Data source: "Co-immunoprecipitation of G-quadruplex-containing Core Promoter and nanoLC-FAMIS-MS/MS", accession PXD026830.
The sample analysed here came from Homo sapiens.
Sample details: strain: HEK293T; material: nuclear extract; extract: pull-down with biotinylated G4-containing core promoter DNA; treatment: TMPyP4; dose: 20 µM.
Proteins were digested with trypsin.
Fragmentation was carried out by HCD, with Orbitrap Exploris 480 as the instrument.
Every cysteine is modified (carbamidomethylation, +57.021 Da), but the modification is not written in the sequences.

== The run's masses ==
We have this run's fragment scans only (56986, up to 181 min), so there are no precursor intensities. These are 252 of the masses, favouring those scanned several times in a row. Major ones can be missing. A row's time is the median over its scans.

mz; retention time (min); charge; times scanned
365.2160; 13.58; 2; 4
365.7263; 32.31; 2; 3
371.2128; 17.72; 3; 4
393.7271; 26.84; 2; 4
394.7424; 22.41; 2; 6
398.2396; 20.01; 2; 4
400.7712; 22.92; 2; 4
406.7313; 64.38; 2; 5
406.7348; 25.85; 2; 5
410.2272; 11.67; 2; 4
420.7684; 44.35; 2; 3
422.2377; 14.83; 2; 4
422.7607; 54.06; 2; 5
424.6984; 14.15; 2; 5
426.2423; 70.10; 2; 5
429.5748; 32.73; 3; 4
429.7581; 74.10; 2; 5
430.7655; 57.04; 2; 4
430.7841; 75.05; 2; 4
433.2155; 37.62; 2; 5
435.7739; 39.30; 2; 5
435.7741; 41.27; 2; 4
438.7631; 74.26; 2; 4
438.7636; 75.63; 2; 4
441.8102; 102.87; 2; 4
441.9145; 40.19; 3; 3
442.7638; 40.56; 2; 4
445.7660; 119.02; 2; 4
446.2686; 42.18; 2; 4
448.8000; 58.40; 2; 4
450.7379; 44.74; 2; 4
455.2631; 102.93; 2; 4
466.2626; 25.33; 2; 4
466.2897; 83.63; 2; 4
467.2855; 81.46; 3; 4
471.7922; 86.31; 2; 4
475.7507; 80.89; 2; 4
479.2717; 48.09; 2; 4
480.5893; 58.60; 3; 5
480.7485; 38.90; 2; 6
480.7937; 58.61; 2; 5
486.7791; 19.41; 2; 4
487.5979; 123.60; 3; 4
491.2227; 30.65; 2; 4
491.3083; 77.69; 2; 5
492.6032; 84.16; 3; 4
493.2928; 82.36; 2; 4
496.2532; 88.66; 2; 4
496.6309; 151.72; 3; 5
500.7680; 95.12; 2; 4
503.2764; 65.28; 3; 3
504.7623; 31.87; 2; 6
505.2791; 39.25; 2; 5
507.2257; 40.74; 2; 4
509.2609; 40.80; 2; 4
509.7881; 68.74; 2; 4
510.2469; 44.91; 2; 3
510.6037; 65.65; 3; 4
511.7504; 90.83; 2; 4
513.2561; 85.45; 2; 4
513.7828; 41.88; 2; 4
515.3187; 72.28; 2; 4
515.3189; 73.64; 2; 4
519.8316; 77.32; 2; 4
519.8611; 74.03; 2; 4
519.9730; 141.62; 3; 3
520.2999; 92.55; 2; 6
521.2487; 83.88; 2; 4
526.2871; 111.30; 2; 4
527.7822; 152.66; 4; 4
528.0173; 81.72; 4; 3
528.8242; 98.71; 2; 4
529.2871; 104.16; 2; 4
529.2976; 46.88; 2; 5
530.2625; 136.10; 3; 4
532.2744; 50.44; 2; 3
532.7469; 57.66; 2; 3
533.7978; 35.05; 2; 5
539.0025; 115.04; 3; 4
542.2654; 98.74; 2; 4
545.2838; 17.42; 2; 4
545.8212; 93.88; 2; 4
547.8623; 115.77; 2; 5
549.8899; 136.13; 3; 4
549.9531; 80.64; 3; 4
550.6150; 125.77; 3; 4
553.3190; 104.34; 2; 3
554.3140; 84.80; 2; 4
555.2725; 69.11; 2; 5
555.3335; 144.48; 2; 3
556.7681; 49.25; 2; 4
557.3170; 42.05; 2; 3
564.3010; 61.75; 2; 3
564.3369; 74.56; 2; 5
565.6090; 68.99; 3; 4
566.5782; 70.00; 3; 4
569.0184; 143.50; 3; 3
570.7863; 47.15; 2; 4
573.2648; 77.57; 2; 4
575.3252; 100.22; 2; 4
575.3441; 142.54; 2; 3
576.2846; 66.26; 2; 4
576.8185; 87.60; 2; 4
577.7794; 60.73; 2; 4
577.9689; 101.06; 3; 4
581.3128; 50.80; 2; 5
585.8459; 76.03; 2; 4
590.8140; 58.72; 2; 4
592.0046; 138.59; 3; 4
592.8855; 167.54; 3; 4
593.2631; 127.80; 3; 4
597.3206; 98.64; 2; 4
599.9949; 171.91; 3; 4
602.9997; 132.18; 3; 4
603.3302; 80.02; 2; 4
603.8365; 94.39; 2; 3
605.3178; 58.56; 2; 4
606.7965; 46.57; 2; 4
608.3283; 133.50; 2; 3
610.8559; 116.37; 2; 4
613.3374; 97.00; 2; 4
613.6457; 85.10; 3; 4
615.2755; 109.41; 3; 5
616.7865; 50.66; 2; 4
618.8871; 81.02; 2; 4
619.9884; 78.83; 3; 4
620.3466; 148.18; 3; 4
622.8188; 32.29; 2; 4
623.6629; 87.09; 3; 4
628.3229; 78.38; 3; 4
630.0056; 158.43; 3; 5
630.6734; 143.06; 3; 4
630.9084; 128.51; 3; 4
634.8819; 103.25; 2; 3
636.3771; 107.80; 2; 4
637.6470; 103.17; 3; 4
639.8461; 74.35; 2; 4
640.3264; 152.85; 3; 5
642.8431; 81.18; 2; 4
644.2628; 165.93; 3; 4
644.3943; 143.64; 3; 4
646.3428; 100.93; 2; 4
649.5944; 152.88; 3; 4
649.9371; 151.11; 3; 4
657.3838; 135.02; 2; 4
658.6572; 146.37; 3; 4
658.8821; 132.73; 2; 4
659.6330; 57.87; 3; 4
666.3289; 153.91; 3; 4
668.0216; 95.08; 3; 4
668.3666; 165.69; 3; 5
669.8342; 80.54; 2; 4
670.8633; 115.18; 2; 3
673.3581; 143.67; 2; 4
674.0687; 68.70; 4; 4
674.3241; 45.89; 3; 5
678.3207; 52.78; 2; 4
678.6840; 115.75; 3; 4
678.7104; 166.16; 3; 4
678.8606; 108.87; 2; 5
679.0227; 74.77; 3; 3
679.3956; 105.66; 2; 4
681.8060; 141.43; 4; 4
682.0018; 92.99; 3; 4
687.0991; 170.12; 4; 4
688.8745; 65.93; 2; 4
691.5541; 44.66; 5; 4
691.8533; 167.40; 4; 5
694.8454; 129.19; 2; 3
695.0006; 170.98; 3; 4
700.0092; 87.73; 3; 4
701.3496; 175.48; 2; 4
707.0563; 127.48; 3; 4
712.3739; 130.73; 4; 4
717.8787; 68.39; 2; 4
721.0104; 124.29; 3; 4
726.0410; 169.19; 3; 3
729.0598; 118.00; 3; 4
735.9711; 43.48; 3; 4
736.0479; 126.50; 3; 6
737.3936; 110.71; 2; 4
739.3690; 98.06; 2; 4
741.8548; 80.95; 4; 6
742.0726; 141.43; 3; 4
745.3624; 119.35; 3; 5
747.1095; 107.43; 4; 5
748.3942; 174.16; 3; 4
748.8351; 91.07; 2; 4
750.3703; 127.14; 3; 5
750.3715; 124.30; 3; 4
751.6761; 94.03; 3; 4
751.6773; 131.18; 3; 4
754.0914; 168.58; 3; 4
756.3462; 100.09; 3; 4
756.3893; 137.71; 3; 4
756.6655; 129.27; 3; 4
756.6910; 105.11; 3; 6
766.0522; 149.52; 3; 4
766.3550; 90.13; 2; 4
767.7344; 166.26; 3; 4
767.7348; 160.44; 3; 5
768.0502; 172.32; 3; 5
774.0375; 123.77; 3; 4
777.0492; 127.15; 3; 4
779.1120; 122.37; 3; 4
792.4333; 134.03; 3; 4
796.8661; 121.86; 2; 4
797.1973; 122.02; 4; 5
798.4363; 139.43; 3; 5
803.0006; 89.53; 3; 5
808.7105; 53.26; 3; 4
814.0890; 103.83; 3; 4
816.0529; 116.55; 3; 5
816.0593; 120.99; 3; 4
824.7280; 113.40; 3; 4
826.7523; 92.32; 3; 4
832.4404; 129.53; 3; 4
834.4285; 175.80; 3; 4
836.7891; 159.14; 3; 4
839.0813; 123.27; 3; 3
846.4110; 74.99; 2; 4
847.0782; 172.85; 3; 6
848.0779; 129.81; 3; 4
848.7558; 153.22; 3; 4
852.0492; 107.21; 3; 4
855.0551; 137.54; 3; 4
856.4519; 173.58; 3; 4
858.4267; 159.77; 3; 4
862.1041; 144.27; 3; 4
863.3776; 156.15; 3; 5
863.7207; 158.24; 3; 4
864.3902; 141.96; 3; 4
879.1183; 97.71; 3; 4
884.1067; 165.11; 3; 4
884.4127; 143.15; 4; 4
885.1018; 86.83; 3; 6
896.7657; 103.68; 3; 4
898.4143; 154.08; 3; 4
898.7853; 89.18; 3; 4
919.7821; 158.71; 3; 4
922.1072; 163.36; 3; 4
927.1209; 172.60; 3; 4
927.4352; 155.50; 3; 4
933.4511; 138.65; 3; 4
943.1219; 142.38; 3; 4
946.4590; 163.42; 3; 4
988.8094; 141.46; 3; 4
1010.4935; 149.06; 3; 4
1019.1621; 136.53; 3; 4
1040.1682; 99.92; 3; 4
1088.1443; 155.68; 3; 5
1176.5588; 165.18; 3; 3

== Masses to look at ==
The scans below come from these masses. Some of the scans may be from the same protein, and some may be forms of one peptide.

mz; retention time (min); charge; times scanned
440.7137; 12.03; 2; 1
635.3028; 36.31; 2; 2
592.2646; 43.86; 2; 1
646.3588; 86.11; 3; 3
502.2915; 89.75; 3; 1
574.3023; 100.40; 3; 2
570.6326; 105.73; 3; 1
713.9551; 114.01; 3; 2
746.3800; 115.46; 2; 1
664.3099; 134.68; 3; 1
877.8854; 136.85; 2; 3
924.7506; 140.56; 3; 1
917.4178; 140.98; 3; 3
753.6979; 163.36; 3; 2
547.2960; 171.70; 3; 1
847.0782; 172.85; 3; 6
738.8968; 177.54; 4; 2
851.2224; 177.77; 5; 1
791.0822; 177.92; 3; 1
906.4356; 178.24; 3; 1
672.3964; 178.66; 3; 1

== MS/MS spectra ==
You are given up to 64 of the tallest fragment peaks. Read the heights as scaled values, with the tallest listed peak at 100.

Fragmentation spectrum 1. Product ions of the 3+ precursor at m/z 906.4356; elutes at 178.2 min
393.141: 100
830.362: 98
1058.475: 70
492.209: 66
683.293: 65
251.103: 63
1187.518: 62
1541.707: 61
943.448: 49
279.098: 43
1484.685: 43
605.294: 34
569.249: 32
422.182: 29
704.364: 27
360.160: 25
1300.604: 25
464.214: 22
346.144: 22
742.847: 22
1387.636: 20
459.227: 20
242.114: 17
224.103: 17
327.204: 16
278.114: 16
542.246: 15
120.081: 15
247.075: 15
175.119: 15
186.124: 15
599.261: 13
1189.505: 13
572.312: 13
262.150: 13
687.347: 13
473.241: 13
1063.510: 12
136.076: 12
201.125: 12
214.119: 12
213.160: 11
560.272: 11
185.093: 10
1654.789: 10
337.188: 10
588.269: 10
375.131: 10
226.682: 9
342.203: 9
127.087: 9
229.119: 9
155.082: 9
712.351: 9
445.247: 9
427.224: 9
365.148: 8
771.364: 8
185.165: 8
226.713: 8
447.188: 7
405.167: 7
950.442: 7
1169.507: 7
Proposed sequence: DYNVLVMDLLGPSLEDLFNFCSR
Est. probability: 99%
Ions assigned: {"y1": 175.12, "y2": 262.15, "y3": 422.18, "y4": 569.25, "y5": 683.29, "y6": 830.36, "y7": 943.45, "y8": 1058.48, "y9": 1187.52, "y10": 1300.60, "y11": 1387.64, "y12": 1484.69, "y12^2": 742.85, "y13": 1541.71, "y13^2": 771.36, "y14": 1654.79, "b2": 279.10, "b3": 393.14, "b4": 492.21, "b5": 605.29, "b6": 704.36, "b9": 1063.51, "y9-H2O": 1169.51, "b3-H2O": 375.13, "b5-NH3": 588.27, "a2": 251.10, "a3": 365.15, "a4": 464.21, "internal GP-CO": 127.09, "internal GP": 155.08, "internal PS": 185.09, "internal VL-CO": 185.17, "internal NV-CO": 186.12, "internal SL": 201.13, "internal VL": 213.16, "internal NV": 214.12, "internal GPS-H2O": 224.10, "internal DL": 229.12, "internal GPS": 242.11, "internal MD": 247.08, "internal YN": 278.11, "internal NVL": 327.20, "internal DLL": 342.20, "internal VMD": 346.14, "internal MDL": 360.16, "internal LVMD": 459.23, "internal MDLL": 473.24, "internal PSLED": 542.25, "immonium F": 120.08, "immonium Y": 136.08}

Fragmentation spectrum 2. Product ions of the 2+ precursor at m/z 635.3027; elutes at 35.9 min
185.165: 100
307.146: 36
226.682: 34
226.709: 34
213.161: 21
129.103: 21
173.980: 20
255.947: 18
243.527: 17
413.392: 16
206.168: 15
Proposed sequence: LVENGGM(+15.99)FVCK
Est. probability: 60%
Ions assigned: {"y2": 307.15, "b2": 213.16, "y1-H2O": 129.10, "a2": 185.17}

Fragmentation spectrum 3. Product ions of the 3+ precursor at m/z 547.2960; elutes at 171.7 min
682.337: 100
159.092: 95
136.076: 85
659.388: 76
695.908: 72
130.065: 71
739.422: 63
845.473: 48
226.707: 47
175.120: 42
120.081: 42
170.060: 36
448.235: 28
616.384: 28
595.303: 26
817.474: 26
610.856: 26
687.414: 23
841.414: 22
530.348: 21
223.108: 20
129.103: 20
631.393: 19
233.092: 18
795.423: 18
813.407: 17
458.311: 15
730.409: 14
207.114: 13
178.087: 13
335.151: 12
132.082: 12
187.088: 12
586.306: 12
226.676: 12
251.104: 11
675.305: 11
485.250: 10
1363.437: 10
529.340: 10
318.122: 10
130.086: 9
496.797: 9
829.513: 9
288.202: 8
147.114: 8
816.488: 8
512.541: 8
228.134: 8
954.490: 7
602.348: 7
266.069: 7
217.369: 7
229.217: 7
Proposed sequence: RFLLEWLSFLCR
Est. probability: 99%
Ions assigned: {"y1": 175.12, "y2": 335.15, "y3": 448.24, "y4": 595.30, "y5": 682.34, "y6": 795.42, "b4": 530.35, "b5": 659.39, "b6": 845.47, "y2-NH3": 318.12, "a5": 631.39, "a6": 817.47, "immonium F": 120.08, "immonium W": 159.09}

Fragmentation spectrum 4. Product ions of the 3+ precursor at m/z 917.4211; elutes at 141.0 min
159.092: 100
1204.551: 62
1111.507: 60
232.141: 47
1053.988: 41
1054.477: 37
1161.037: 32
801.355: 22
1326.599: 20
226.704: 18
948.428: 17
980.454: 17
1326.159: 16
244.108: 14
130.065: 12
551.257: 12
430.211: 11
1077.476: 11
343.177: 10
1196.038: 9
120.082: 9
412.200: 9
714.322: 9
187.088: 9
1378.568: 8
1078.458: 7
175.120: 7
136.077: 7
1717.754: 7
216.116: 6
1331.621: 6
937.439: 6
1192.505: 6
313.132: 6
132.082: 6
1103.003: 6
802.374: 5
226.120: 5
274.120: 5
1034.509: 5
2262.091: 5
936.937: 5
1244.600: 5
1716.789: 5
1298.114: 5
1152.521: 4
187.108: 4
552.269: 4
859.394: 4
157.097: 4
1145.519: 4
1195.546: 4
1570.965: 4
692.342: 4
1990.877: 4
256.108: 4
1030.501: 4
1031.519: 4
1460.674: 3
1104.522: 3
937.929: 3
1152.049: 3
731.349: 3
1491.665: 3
Proposed sequence: VGWSVDFSRPQLGEDEFSYGFDGR
Est. probability: 99%
Ions assigned: {"y1": 175.12, "y2": 232.14, "y5": 551.26, "y6": 714.32, "y7": 801.36, "y8": 948.43, "y9": 1077.48, "y10": 1192.51, "y12": 1378.57, "y13": 1491.67, "y15": 1716.79, "y16^2": 936.94, "y17^2": 980.45, "y18^2": 1053.99, "y19^2": 1111.51, "y20^2": 1161.04, "y21^2": 1204.55, "b2": 157.10, "b3": 343.18, "b4": 430.21, "b9": 1034.51, "y19-NH3^2": 1103.00, "y20-H2O^2": 1152.05, "y20-NH3^2": 1152.52, "y21-H2O^2": 1195.55, "y21-NH3^2": 1196.04, "b4-H2O": 412.20, "internal SV": 187.11, "internal GW-CO": 216.12, "internal PQ": 226.12, "internal GW": 244.11, "internal WS-H2O": 256.11, "internal WS": 274.12, "immonium F": 120.08, "immonium Y": 136.08, "immonium W": 159.09, "y16^2+i": 937.44}

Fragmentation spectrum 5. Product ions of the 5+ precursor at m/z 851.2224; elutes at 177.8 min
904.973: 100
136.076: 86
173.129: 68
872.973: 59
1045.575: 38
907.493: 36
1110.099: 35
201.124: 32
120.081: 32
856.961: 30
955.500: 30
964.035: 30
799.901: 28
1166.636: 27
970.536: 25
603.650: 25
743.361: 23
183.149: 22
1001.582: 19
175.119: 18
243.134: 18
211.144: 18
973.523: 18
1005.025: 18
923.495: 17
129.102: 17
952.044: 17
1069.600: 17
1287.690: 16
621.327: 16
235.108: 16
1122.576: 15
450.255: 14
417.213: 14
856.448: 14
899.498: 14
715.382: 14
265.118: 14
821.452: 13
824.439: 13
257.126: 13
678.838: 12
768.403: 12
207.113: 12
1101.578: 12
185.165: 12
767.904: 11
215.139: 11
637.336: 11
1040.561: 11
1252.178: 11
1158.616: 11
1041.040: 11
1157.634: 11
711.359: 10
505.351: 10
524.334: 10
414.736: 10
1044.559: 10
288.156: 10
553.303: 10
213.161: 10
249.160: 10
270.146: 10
Proposed sequence: SLSFLFEYIGEM(+15.99)GKDYIYAVTPLLEDALM(+15.99)DRDLVHR
Est. probability: 90%
Ions assigned: {"y1": 175.12, "y4": 524.33, "y10^2": 621.33, "y11^2": 678.84, "y12^2": 743.36, "y13^2": 799.90, "y14^2": 856.45, "y15^2": 904.97, "y15^3": 603.65, "y16^2": 955.50, "y16^3": 637.34, "y17^2": 1005.03, "y18^2": 1040.56, "b2": 201.12, "b3": 288.16, "y12-CH4SO^2": 711.36, "y13-CH4SO^2": 767.90, "y15-CH4SO^2": 872.97, "y16-CH4SO^2": 923.50, "b3-H2O": 270.15, "b4-H2O": 417.21, "a2": 173.13, "internal PL-CO": 183.15, "internal LV-CO": 185.17, "internal SF-CO": 207.11, "internal PL": 211.14, "internal LV": 213.16, "internal LE-CO": 215.14, "internal SF": 235.11, "internal LE": 243.13, "immonium F": 120.08, "immonium Y": 136.08, "y13-CH4SO^2+i": 768.40}

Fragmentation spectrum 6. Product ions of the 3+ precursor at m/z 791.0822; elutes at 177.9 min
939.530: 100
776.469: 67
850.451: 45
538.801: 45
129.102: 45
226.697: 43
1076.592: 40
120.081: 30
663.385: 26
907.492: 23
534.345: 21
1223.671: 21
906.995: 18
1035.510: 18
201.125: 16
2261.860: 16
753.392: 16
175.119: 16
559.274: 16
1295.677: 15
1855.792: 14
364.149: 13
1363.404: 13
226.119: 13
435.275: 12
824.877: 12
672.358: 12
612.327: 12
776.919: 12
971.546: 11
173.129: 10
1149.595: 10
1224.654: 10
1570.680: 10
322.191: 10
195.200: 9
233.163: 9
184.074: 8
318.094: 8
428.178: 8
Proposed sequence: ISDDKIFTDIFHYLEVLFR
Est. probability: 99%
Ions assigned: {"y1": 175.12, "y2": 322.19, "y3": 435.28, "y4": 534.35, "y5": 663.39, "y6": 776.47, "y7": 939.53, "y8": 1076.59, "y8^2": 538.80, "y9": 1223.67, "y9^2": 612.33, "y12^2": 776.92, "y13^2": 850.45, "y14^2": 907.00, "y18^3": 753.39, "b2": 201.13, "b5": 559.27, "b6": 672.36, "b9": 1035.51, "b11": 1295.68, "a2": 173.13, "internal SDD": 318.09, "immonium F": 120.08, "y14^2+i": 907.49}

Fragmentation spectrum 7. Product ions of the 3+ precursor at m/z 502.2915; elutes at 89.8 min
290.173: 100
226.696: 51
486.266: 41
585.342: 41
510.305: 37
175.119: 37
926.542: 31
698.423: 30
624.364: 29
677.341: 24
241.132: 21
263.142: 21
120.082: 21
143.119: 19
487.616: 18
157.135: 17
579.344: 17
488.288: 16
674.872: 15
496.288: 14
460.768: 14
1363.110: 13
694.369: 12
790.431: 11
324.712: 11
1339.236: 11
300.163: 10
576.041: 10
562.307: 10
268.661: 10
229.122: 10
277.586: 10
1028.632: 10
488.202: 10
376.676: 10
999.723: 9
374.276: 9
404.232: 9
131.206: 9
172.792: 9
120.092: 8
Proposed sequence: TRIDVLLDTFRR
Est. probability: 99%
Ions assigned: {"y1": 175.12, "y4": 579.34, "y4^2": 290.17, "y5": 694.37, "y6^2": 404.23, "y7^2": 460.77, "y8^2": 510.31, "y10^2": 624.36, "b4": 486.27, "b5": 585.34, "b6": 698.42, "b8": 926.54, "y4-NH3": 562.31, "y5-NH3": 677.34, "y6-NH3": 790.43, "b2-NH3": 241.13, "parent-H2O^3": 496.29, "internal ID": 229.12, "immonium F": 120.08}

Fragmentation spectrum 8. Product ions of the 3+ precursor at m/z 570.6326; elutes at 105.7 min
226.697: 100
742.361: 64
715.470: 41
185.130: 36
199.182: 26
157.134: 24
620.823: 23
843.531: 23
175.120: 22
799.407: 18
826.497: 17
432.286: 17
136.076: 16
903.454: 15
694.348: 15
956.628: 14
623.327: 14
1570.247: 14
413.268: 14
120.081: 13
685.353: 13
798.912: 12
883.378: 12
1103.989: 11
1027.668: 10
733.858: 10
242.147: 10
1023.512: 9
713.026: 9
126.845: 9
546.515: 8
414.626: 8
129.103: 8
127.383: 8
Proposed sequence: IINEPTAAAIAYGLDR with a sodium ion in place of a proton (+21.982 Da); the site is not settled
Est. probability: 40%
Ions assigned: {"y1": 175.12, "y5": 623.33, "y6": 694.35, "y13^2": 685.35, "y14^2": 742.36, "y15^2": 798.91, "b9": 903.45, "y14-NH3^2": 733.86, "a2": 199.18, "immonium Y": 136.08, "y15^2+i": 799.41}

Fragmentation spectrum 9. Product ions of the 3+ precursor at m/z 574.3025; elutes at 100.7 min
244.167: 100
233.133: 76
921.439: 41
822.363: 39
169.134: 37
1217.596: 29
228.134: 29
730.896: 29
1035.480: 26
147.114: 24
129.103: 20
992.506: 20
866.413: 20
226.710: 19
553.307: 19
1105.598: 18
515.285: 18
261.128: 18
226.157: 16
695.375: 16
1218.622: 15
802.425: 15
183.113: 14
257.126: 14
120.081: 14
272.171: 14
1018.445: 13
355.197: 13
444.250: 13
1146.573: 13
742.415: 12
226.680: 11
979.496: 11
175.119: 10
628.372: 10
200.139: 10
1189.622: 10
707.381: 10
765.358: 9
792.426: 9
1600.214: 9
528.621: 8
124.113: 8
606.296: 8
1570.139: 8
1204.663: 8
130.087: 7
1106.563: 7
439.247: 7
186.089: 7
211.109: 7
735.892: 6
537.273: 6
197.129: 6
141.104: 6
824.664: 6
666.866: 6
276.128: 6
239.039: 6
Proposed sequence: M(+15.99)IAGQVLDINLAAEPK, carrying a sodium ion in place of a proton (+21.982 Da) at an undetermined site
Est. probability: 90%
Ions assigned: {"y1": 147.11, "y2": 244.17, "y4": 444.25, "y5": 515.29, "y6": 628.37, "y7": 742.42, "y9": 992.51, "y10": 1105.60, "y10^2": 553.31, "y11": 1204.66, "y12^2": 666.87, "y13^2": 695.38, "y14^2": 730.90, "b2": 261.13, "b8": 866.41, "b9": 979.50, "y1-H2O": 129.10, "y1-NH3": 130.09, "y2-H2O": 226.16, "y3-H2O": 355.20, "b2-CH4SO": 197.13, "a2": 233.13, "internal GQ": 186.09, "internal QV-CO": 200.14, "internal QV": 228.13, "internal AGQ": 257.13}

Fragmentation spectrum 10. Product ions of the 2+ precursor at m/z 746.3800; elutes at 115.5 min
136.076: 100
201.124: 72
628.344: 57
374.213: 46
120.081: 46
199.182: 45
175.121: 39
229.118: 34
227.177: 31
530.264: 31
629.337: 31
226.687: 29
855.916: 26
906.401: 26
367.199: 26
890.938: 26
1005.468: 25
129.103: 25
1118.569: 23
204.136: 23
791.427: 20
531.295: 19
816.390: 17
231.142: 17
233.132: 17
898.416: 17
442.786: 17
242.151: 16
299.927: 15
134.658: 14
Proposed sequence: LIM(+15.99)LVNDFYYGK
Est. probability: 99%
Ions assigned: {"y2": 204.14, "y3": 367.20, "y4": 530.26, "y7": 906.40, "y8": 1005.47, "y9": 1118.57, "b2": 227.18, "b3": 374.21, "y1-H2O": 129.10, "a2": 199.18, "immonium F": 120.08, "immonium Y": 136.08}

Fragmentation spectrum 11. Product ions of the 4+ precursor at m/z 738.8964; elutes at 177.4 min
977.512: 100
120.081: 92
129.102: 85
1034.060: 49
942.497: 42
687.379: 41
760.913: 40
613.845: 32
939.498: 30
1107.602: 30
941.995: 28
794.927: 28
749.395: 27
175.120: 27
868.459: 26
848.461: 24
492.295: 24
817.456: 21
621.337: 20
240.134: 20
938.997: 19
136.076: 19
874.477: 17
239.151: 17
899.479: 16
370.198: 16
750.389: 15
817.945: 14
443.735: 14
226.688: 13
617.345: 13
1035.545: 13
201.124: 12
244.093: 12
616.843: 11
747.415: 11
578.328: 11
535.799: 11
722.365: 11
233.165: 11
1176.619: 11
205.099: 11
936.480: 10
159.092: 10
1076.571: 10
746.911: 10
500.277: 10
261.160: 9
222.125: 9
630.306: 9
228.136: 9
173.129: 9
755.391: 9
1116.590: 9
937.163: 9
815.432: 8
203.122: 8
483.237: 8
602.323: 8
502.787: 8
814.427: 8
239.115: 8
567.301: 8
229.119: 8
Proposed sequence: RKQPFTHFLAFFLNEVEVQEGFLR
Est. probability: 98%
Ions assigned: {"y1": 175.12, "y4": 492.30, "y5": 621.34, "y6": 749.40, "y7": 848.46, "y8": 977.51, "y9": 1076.57, "b9^2": 578.33, "b10^2": 613.85, "b11^2": 687.38, "b12^2": 760.91, "b13^2": 817.46, "b14^2": 874.48, "b15^2": 939.00, "internal EV-CO": 201.12, "internal GF": 205.10, "internal LN": 228.14, "internal EV": 229.12, "internal FL-CO": 233.17, "internal TH": 239.12, "internal NE": 244.09, "internal FL": 261.16, "internal PFTH": 483.24, "internal PFTHF": 630.31, "immonium F": 120.08, "b15^2+i": 939.50}

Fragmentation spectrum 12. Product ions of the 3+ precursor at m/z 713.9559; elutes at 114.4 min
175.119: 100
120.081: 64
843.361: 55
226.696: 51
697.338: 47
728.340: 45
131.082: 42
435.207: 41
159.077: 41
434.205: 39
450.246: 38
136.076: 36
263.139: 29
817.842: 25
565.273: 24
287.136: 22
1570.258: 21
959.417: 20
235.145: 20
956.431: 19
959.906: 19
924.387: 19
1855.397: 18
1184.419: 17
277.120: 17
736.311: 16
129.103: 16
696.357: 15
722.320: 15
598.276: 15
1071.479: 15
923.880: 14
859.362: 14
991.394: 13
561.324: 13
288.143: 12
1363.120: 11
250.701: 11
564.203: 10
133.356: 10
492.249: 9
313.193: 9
Proposed sequence: SAAEM(+15.99)YGSSFDLDYDFQR, carrying a sodium ion in place of a proton (+21.982 Da) at an undetermined site
Est. probability: 90%
Ions assigned: {"y1": 175.12, "y3": 450.25, "y4": 565.27, "y5": 728.34, "y6": 843.36, "y12^2": 736.31, "y13^2": 817.84, "y16^2": 991.39, "b2": 159.08, "b11": 1184.42, "a2": 131.08, "immonium F": 120.08, "immonium Y": 136.08}

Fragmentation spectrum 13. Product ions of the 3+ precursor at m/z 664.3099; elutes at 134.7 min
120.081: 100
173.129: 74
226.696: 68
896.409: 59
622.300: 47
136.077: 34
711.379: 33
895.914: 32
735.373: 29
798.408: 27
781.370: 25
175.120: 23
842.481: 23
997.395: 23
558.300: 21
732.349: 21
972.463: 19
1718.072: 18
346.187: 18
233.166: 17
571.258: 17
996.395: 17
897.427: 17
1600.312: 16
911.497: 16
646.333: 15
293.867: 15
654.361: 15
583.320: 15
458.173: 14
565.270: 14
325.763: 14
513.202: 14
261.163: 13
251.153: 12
Proposed sequence: SLGGDVASDGDFLIFEGNR plus a sodium ion in place of a proton (+21.982 Da), site not determined
Est. probability: 40%
Ions assigned: {"y1": 175.12, "y3": 346.19, "y5": 622.30, "y14^2": 781.37, "y17^2": 895.91, "b11": 996.40, "a2": 173.13, "immonium F": 120.08, "y17^2+i": 896.41}

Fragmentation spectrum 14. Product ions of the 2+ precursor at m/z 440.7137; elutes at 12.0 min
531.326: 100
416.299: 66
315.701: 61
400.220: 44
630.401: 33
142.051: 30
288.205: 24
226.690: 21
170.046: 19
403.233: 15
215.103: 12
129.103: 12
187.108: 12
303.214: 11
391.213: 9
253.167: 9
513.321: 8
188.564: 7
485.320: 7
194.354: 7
Proposed sequence: M(+15.99)SDDIRK
Est. probability: 98%
Ions assigned: {"y2": 303.21, "y3": 416.30, "y4": 531.33, "y1-H2O": 129.10, "y4-H2O": 513.32}

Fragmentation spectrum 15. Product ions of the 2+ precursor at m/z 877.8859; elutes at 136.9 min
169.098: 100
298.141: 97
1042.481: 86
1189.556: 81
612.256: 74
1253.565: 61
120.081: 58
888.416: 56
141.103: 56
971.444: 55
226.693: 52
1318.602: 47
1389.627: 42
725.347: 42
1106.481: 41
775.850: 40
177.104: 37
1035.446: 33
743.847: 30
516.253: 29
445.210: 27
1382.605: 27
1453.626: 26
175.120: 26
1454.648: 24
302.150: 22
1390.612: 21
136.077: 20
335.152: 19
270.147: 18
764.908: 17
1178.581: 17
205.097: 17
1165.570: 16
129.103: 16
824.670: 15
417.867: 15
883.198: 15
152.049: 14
Proposed sequence: GFPAEFAM(+15.99)YLNYCR
Est. probability: 99%
Ions assigned: {"y1": 175.12, "y2": 335.15, "y4": 612.26, "y5": 725.35, "y6": 888.42, "y7": 1035.45, "y8": 1106.48, "y9": 1253.57, "y10": 1382.61, "y11": 1453.63, "y12^2": 775.85, "b2": 205.10, "b3": 302.15, "y7-CH4SO": 971.44, "y8-CH4SO": 1042.48, "y9-CH4SO": 1189.56, "y10-CH4SO": 1318.60, "y11-CH4SO": 1389.63, "y12-CH4SO^2": 743.85, "a2": 177.10, "internal PA-CO": 141.10, "internal PA": 169.10, "internal PAE": 298.14, "internal FPAE": 445.21, "internal PAEFA": 516.25, "immonium F": 120.08, "immonium Y": 136.08}

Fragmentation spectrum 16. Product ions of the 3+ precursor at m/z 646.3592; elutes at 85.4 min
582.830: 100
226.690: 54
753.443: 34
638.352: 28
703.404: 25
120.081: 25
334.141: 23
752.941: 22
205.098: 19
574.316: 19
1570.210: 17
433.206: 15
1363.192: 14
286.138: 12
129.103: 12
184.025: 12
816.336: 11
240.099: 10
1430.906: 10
Proposed sequence: FGEVVLQPPELTARPQR
Est. probability: 90%
Ions assigned: {"y10^2": 582.83, "y12^2": 703.40, "y13^2": 752.94, "b2": 205.10, "b3": 334.14, "b4": 433.21, "y10-NH3^2": 574.32, "y11-NH3^2": 638.35, "immonium F": 120.08, "y13^2+i": 753.44}

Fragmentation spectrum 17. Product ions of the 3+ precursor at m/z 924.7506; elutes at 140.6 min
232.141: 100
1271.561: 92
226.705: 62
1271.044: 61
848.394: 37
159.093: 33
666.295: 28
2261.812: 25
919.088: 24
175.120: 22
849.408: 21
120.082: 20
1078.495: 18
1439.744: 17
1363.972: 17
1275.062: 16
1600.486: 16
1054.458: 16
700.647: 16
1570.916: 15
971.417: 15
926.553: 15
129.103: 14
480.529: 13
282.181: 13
Proposed sequence: VGWSVDFSRPQLGEDEFSYGFDGR with a sodium ion in place of a proton (+21.982 Da) (unlocalised)
Est. probability: 40%
Alternative assignments: HAIHSSDSTSSSSSEDEQHFERRR [5%]
Different peptides fit this precursor.
Ions assigned, taking the likeliest candidate: {"y1": 175.12, "y2": 232.14, "b6": 666.30, "b15^2": 848.39, "b22^2": 1271.04, "a2": 129.10, "parent-NH3^3": 919.09, "immonium F": 120.08, "immonium W": 159.09}

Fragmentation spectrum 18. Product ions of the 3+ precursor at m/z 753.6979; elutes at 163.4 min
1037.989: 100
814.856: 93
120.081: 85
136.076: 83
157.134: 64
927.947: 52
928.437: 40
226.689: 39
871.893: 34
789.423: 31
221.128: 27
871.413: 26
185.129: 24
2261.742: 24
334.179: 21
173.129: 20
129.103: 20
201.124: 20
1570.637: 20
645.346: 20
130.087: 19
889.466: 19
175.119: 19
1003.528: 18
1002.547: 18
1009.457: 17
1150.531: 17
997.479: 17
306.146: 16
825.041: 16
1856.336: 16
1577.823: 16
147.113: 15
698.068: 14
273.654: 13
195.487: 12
Proposed sequence: AIGYLIPLMDAEYANYYTR with a sodium ion in place of a proton (+21.982 Da) (unlocalised)
Est. probability: 40%
Ions assigned: {"y1": 175.12, "y9": 1150.53, "y13^2": 814.86, "y14^2": 871.41, "y15^2": 927.95, "y16^2": 1009.46, "y17^2": 1037.99, "b2": 185.13, "a2": 157.13, "internal IGY": 334.18, "immonium Y": 136.08}

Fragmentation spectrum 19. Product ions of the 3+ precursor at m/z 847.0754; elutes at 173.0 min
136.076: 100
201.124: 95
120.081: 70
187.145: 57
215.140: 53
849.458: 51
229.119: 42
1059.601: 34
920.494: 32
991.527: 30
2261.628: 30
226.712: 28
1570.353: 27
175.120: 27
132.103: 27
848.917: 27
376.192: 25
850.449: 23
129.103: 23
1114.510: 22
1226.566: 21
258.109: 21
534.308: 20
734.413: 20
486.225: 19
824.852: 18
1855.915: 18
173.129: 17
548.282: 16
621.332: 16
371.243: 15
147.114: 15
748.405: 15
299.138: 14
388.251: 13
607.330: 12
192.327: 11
Proposed sequence: IGCGSFTGSLLEYYAADISYPVR
Est. probability: 90%
Ions assigned: {"y1": 175.12, "y3": 371.24, "y4": 534.31, "y5": 621.33, "y6": 734.41, "y7": 849.46, "y8": 920.49, "y9": 991.53, "internal AAD": 258.11, "immonium F": 120.08, "immonium Y": 136.08}

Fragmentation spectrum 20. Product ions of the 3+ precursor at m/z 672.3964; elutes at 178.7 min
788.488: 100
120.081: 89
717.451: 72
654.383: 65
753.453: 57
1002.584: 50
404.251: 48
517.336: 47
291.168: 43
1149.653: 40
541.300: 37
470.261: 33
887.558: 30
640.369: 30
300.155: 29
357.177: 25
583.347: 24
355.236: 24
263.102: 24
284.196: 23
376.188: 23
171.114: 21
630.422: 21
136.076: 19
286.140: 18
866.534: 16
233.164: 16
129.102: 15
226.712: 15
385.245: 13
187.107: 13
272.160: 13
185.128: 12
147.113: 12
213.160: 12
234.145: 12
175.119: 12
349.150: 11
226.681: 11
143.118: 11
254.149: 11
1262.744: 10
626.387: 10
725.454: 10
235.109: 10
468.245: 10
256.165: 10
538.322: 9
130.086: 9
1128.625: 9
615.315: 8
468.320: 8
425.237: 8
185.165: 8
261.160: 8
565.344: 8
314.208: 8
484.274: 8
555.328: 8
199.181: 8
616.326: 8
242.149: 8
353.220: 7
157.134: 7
Proposed sequence: IGEVALAVIFDVASIILGSK
Est. probability: 99%
Ions assigned: {"y1": 147.11, "y2": 234.15, "y3": 291.17, "y4": 404.25, "y5": 517.34, "y6": 630.42, "y7": 717.45, "y8": 788.49, "y9": 887.56, "y10": 1002.58, "y11": 1149.65, "y12": 1262.74, "b2": 171.11, "b3": 300.16, "b5": 470.26, "b6": 583.35, "b7": 654.38, "b8": 753.45, "b9": 866.53, "b11": 1128.63, "y1-H2O": 129.10, "y1-NH3": 130.09, "a2": 143.12, "a3": 272.16, "a7": 626.39, "a8": 725.45, "internal AL-CO": 157.13, "internal AL": 185.13, "internal VI-CO": 185.17, "internal VI": 213.16, "internal IF-CO": 233.16, "internal FD-CO": 235.11, "internal ALA": 256.17, "internal IF": 261.16, "internal FD": 263.10, "internal VAL": 284.20, "internal GEV": 286.14, "internal SII": 314.21, "internal VALA": 355.24, "internal GEVA": 357.18, "internal IFD": 376.19, "internal ASII": 385.25, "immonium F": 120.08}

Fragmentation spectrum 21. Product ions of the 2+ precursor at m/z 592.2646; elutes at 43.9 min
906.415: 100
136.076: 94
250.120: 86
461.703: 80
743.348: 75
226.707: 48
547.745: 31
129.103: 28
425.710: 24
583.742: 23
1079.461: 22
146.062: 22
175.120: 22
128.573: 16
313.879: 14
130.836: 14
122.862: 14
Proposed sequence: NYYGYQGYR
Est. probability: 60%
Ions assigned: {"y1": 175.12, "y6": 743.35, "y7": 906.42, "a2": 250.12, "parent-NH3^2": 583.74, "immonium Y": 136.08}

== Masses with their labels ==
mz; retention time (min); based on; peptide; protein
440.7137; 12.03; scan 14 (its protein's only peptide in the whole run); M(+15.99)SDDIRK; FOCAD (rests on one peptide)
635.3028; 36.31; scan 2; LVENGGM(+15.99)FVCK (uncertain); SUPT5H, if the peptide is right
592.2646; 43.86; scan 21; NYYGYQGYR (uncertain); HNRNPUL2, if the peptide is right
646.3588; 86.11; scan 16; FGEVVLQPPELTARPQR; CCDC137
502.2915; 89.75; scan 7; TRIDVLLDTFRR; ASCC1
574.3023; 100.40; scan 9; M(+15.99)IAGQVLDINLAAEPK with a sodium ion in place of a proton (+21.982 Da); the site is not settled; HNRNPC
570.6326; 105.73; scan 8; IINEPTAAAIAYGLDR plus a sodium ion in place of a proton (+21.982 Da), site not determined (only a guess); HSPA1A (or a close relative), if the peptide is right
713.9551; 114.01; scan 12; SAAEM(+15.99)YGSSFDLDYDFQR, carrying a sodium ion in place of a proton (+21.982 Da) at an undetermined site; a variant or close relative of HNRNPC
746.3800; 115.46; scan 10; LIM(+15.99)LVNDFYYGK; ZNF280D
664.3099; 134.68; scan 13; SLGGDVASDGDFLIFEGNR plus a sodium ion in place of a proton (+21.982 Da), site not determined (only a guess); SUPT5H, if the peptide is right
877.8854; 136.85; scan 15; GFPAEFAM(+15.99)YLNYCR; CSNK1A1 (or a close relative)
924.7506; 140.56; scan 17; VGWSVDFSRPQLGEDEFSYGFDGR plus a sodium ion in place of a proton (+21.982 Da), site not determined (only a guess); HNRNPUL2, if the peptide is right
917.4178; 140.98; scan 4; VGWSVDFSRPQLGEDEFSYGFDGR; HNRNPUL2
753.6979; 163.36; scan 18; AIGYLIPLMDAEYANYYTR plus a sodium ion in place of a proton (+21.982 Da), site not determined (only a guess); SF3B1, if the peptide is right
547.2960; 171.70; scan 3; RFLLEWLSFLCR; DUS3L
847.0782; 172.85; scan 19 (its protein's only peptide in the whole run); IGCGSFTGSLLEYYAADISYPVR; PWWP3B (rests on one peptide)
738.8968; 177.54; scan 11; RKQPFTHFLAFFLNEVEVQEGFLR; ASCC1
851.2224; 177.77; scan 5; SLSFLFEYIGEM(+15.99)GKDYIYAVTPLLEDALM(+15.99)DRDLVHR; SF3B1
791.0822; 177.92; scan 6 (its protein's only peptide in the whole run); ISDDKIFTDIFHYLEVLFR; XRN1 (rests on one peptide)
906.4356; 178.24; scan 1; DYNVLVMDLLGPSLEDLFNFCSR; CSNK1A1
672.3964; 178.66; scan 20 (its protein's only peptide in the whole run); IGEVALAVIFDVASIILGSK; TRRAP (rests on one peptide)

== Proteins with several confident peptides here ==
- Scans 1 and 15: 2 peptides of Casein kinase I isoform alpha (CSNK1A1, P48729). These scans cover residues 84-106 and 251-264 of its 337 residues. 1 of the peptides could also come from a close relative.
- Scans 7 and 11: 2 peptides of Activating signal cointegrator 1 complex subunit 1 (ASCC1, Q8N9N2). These scans cover residues 146-180 of its 400 residues.
- Scans 9 and 12: 2 peptides of Heterogeneous nuclear ribonucleoproteins C1/C2 (HNRNPC, P07910) or of its close relatives.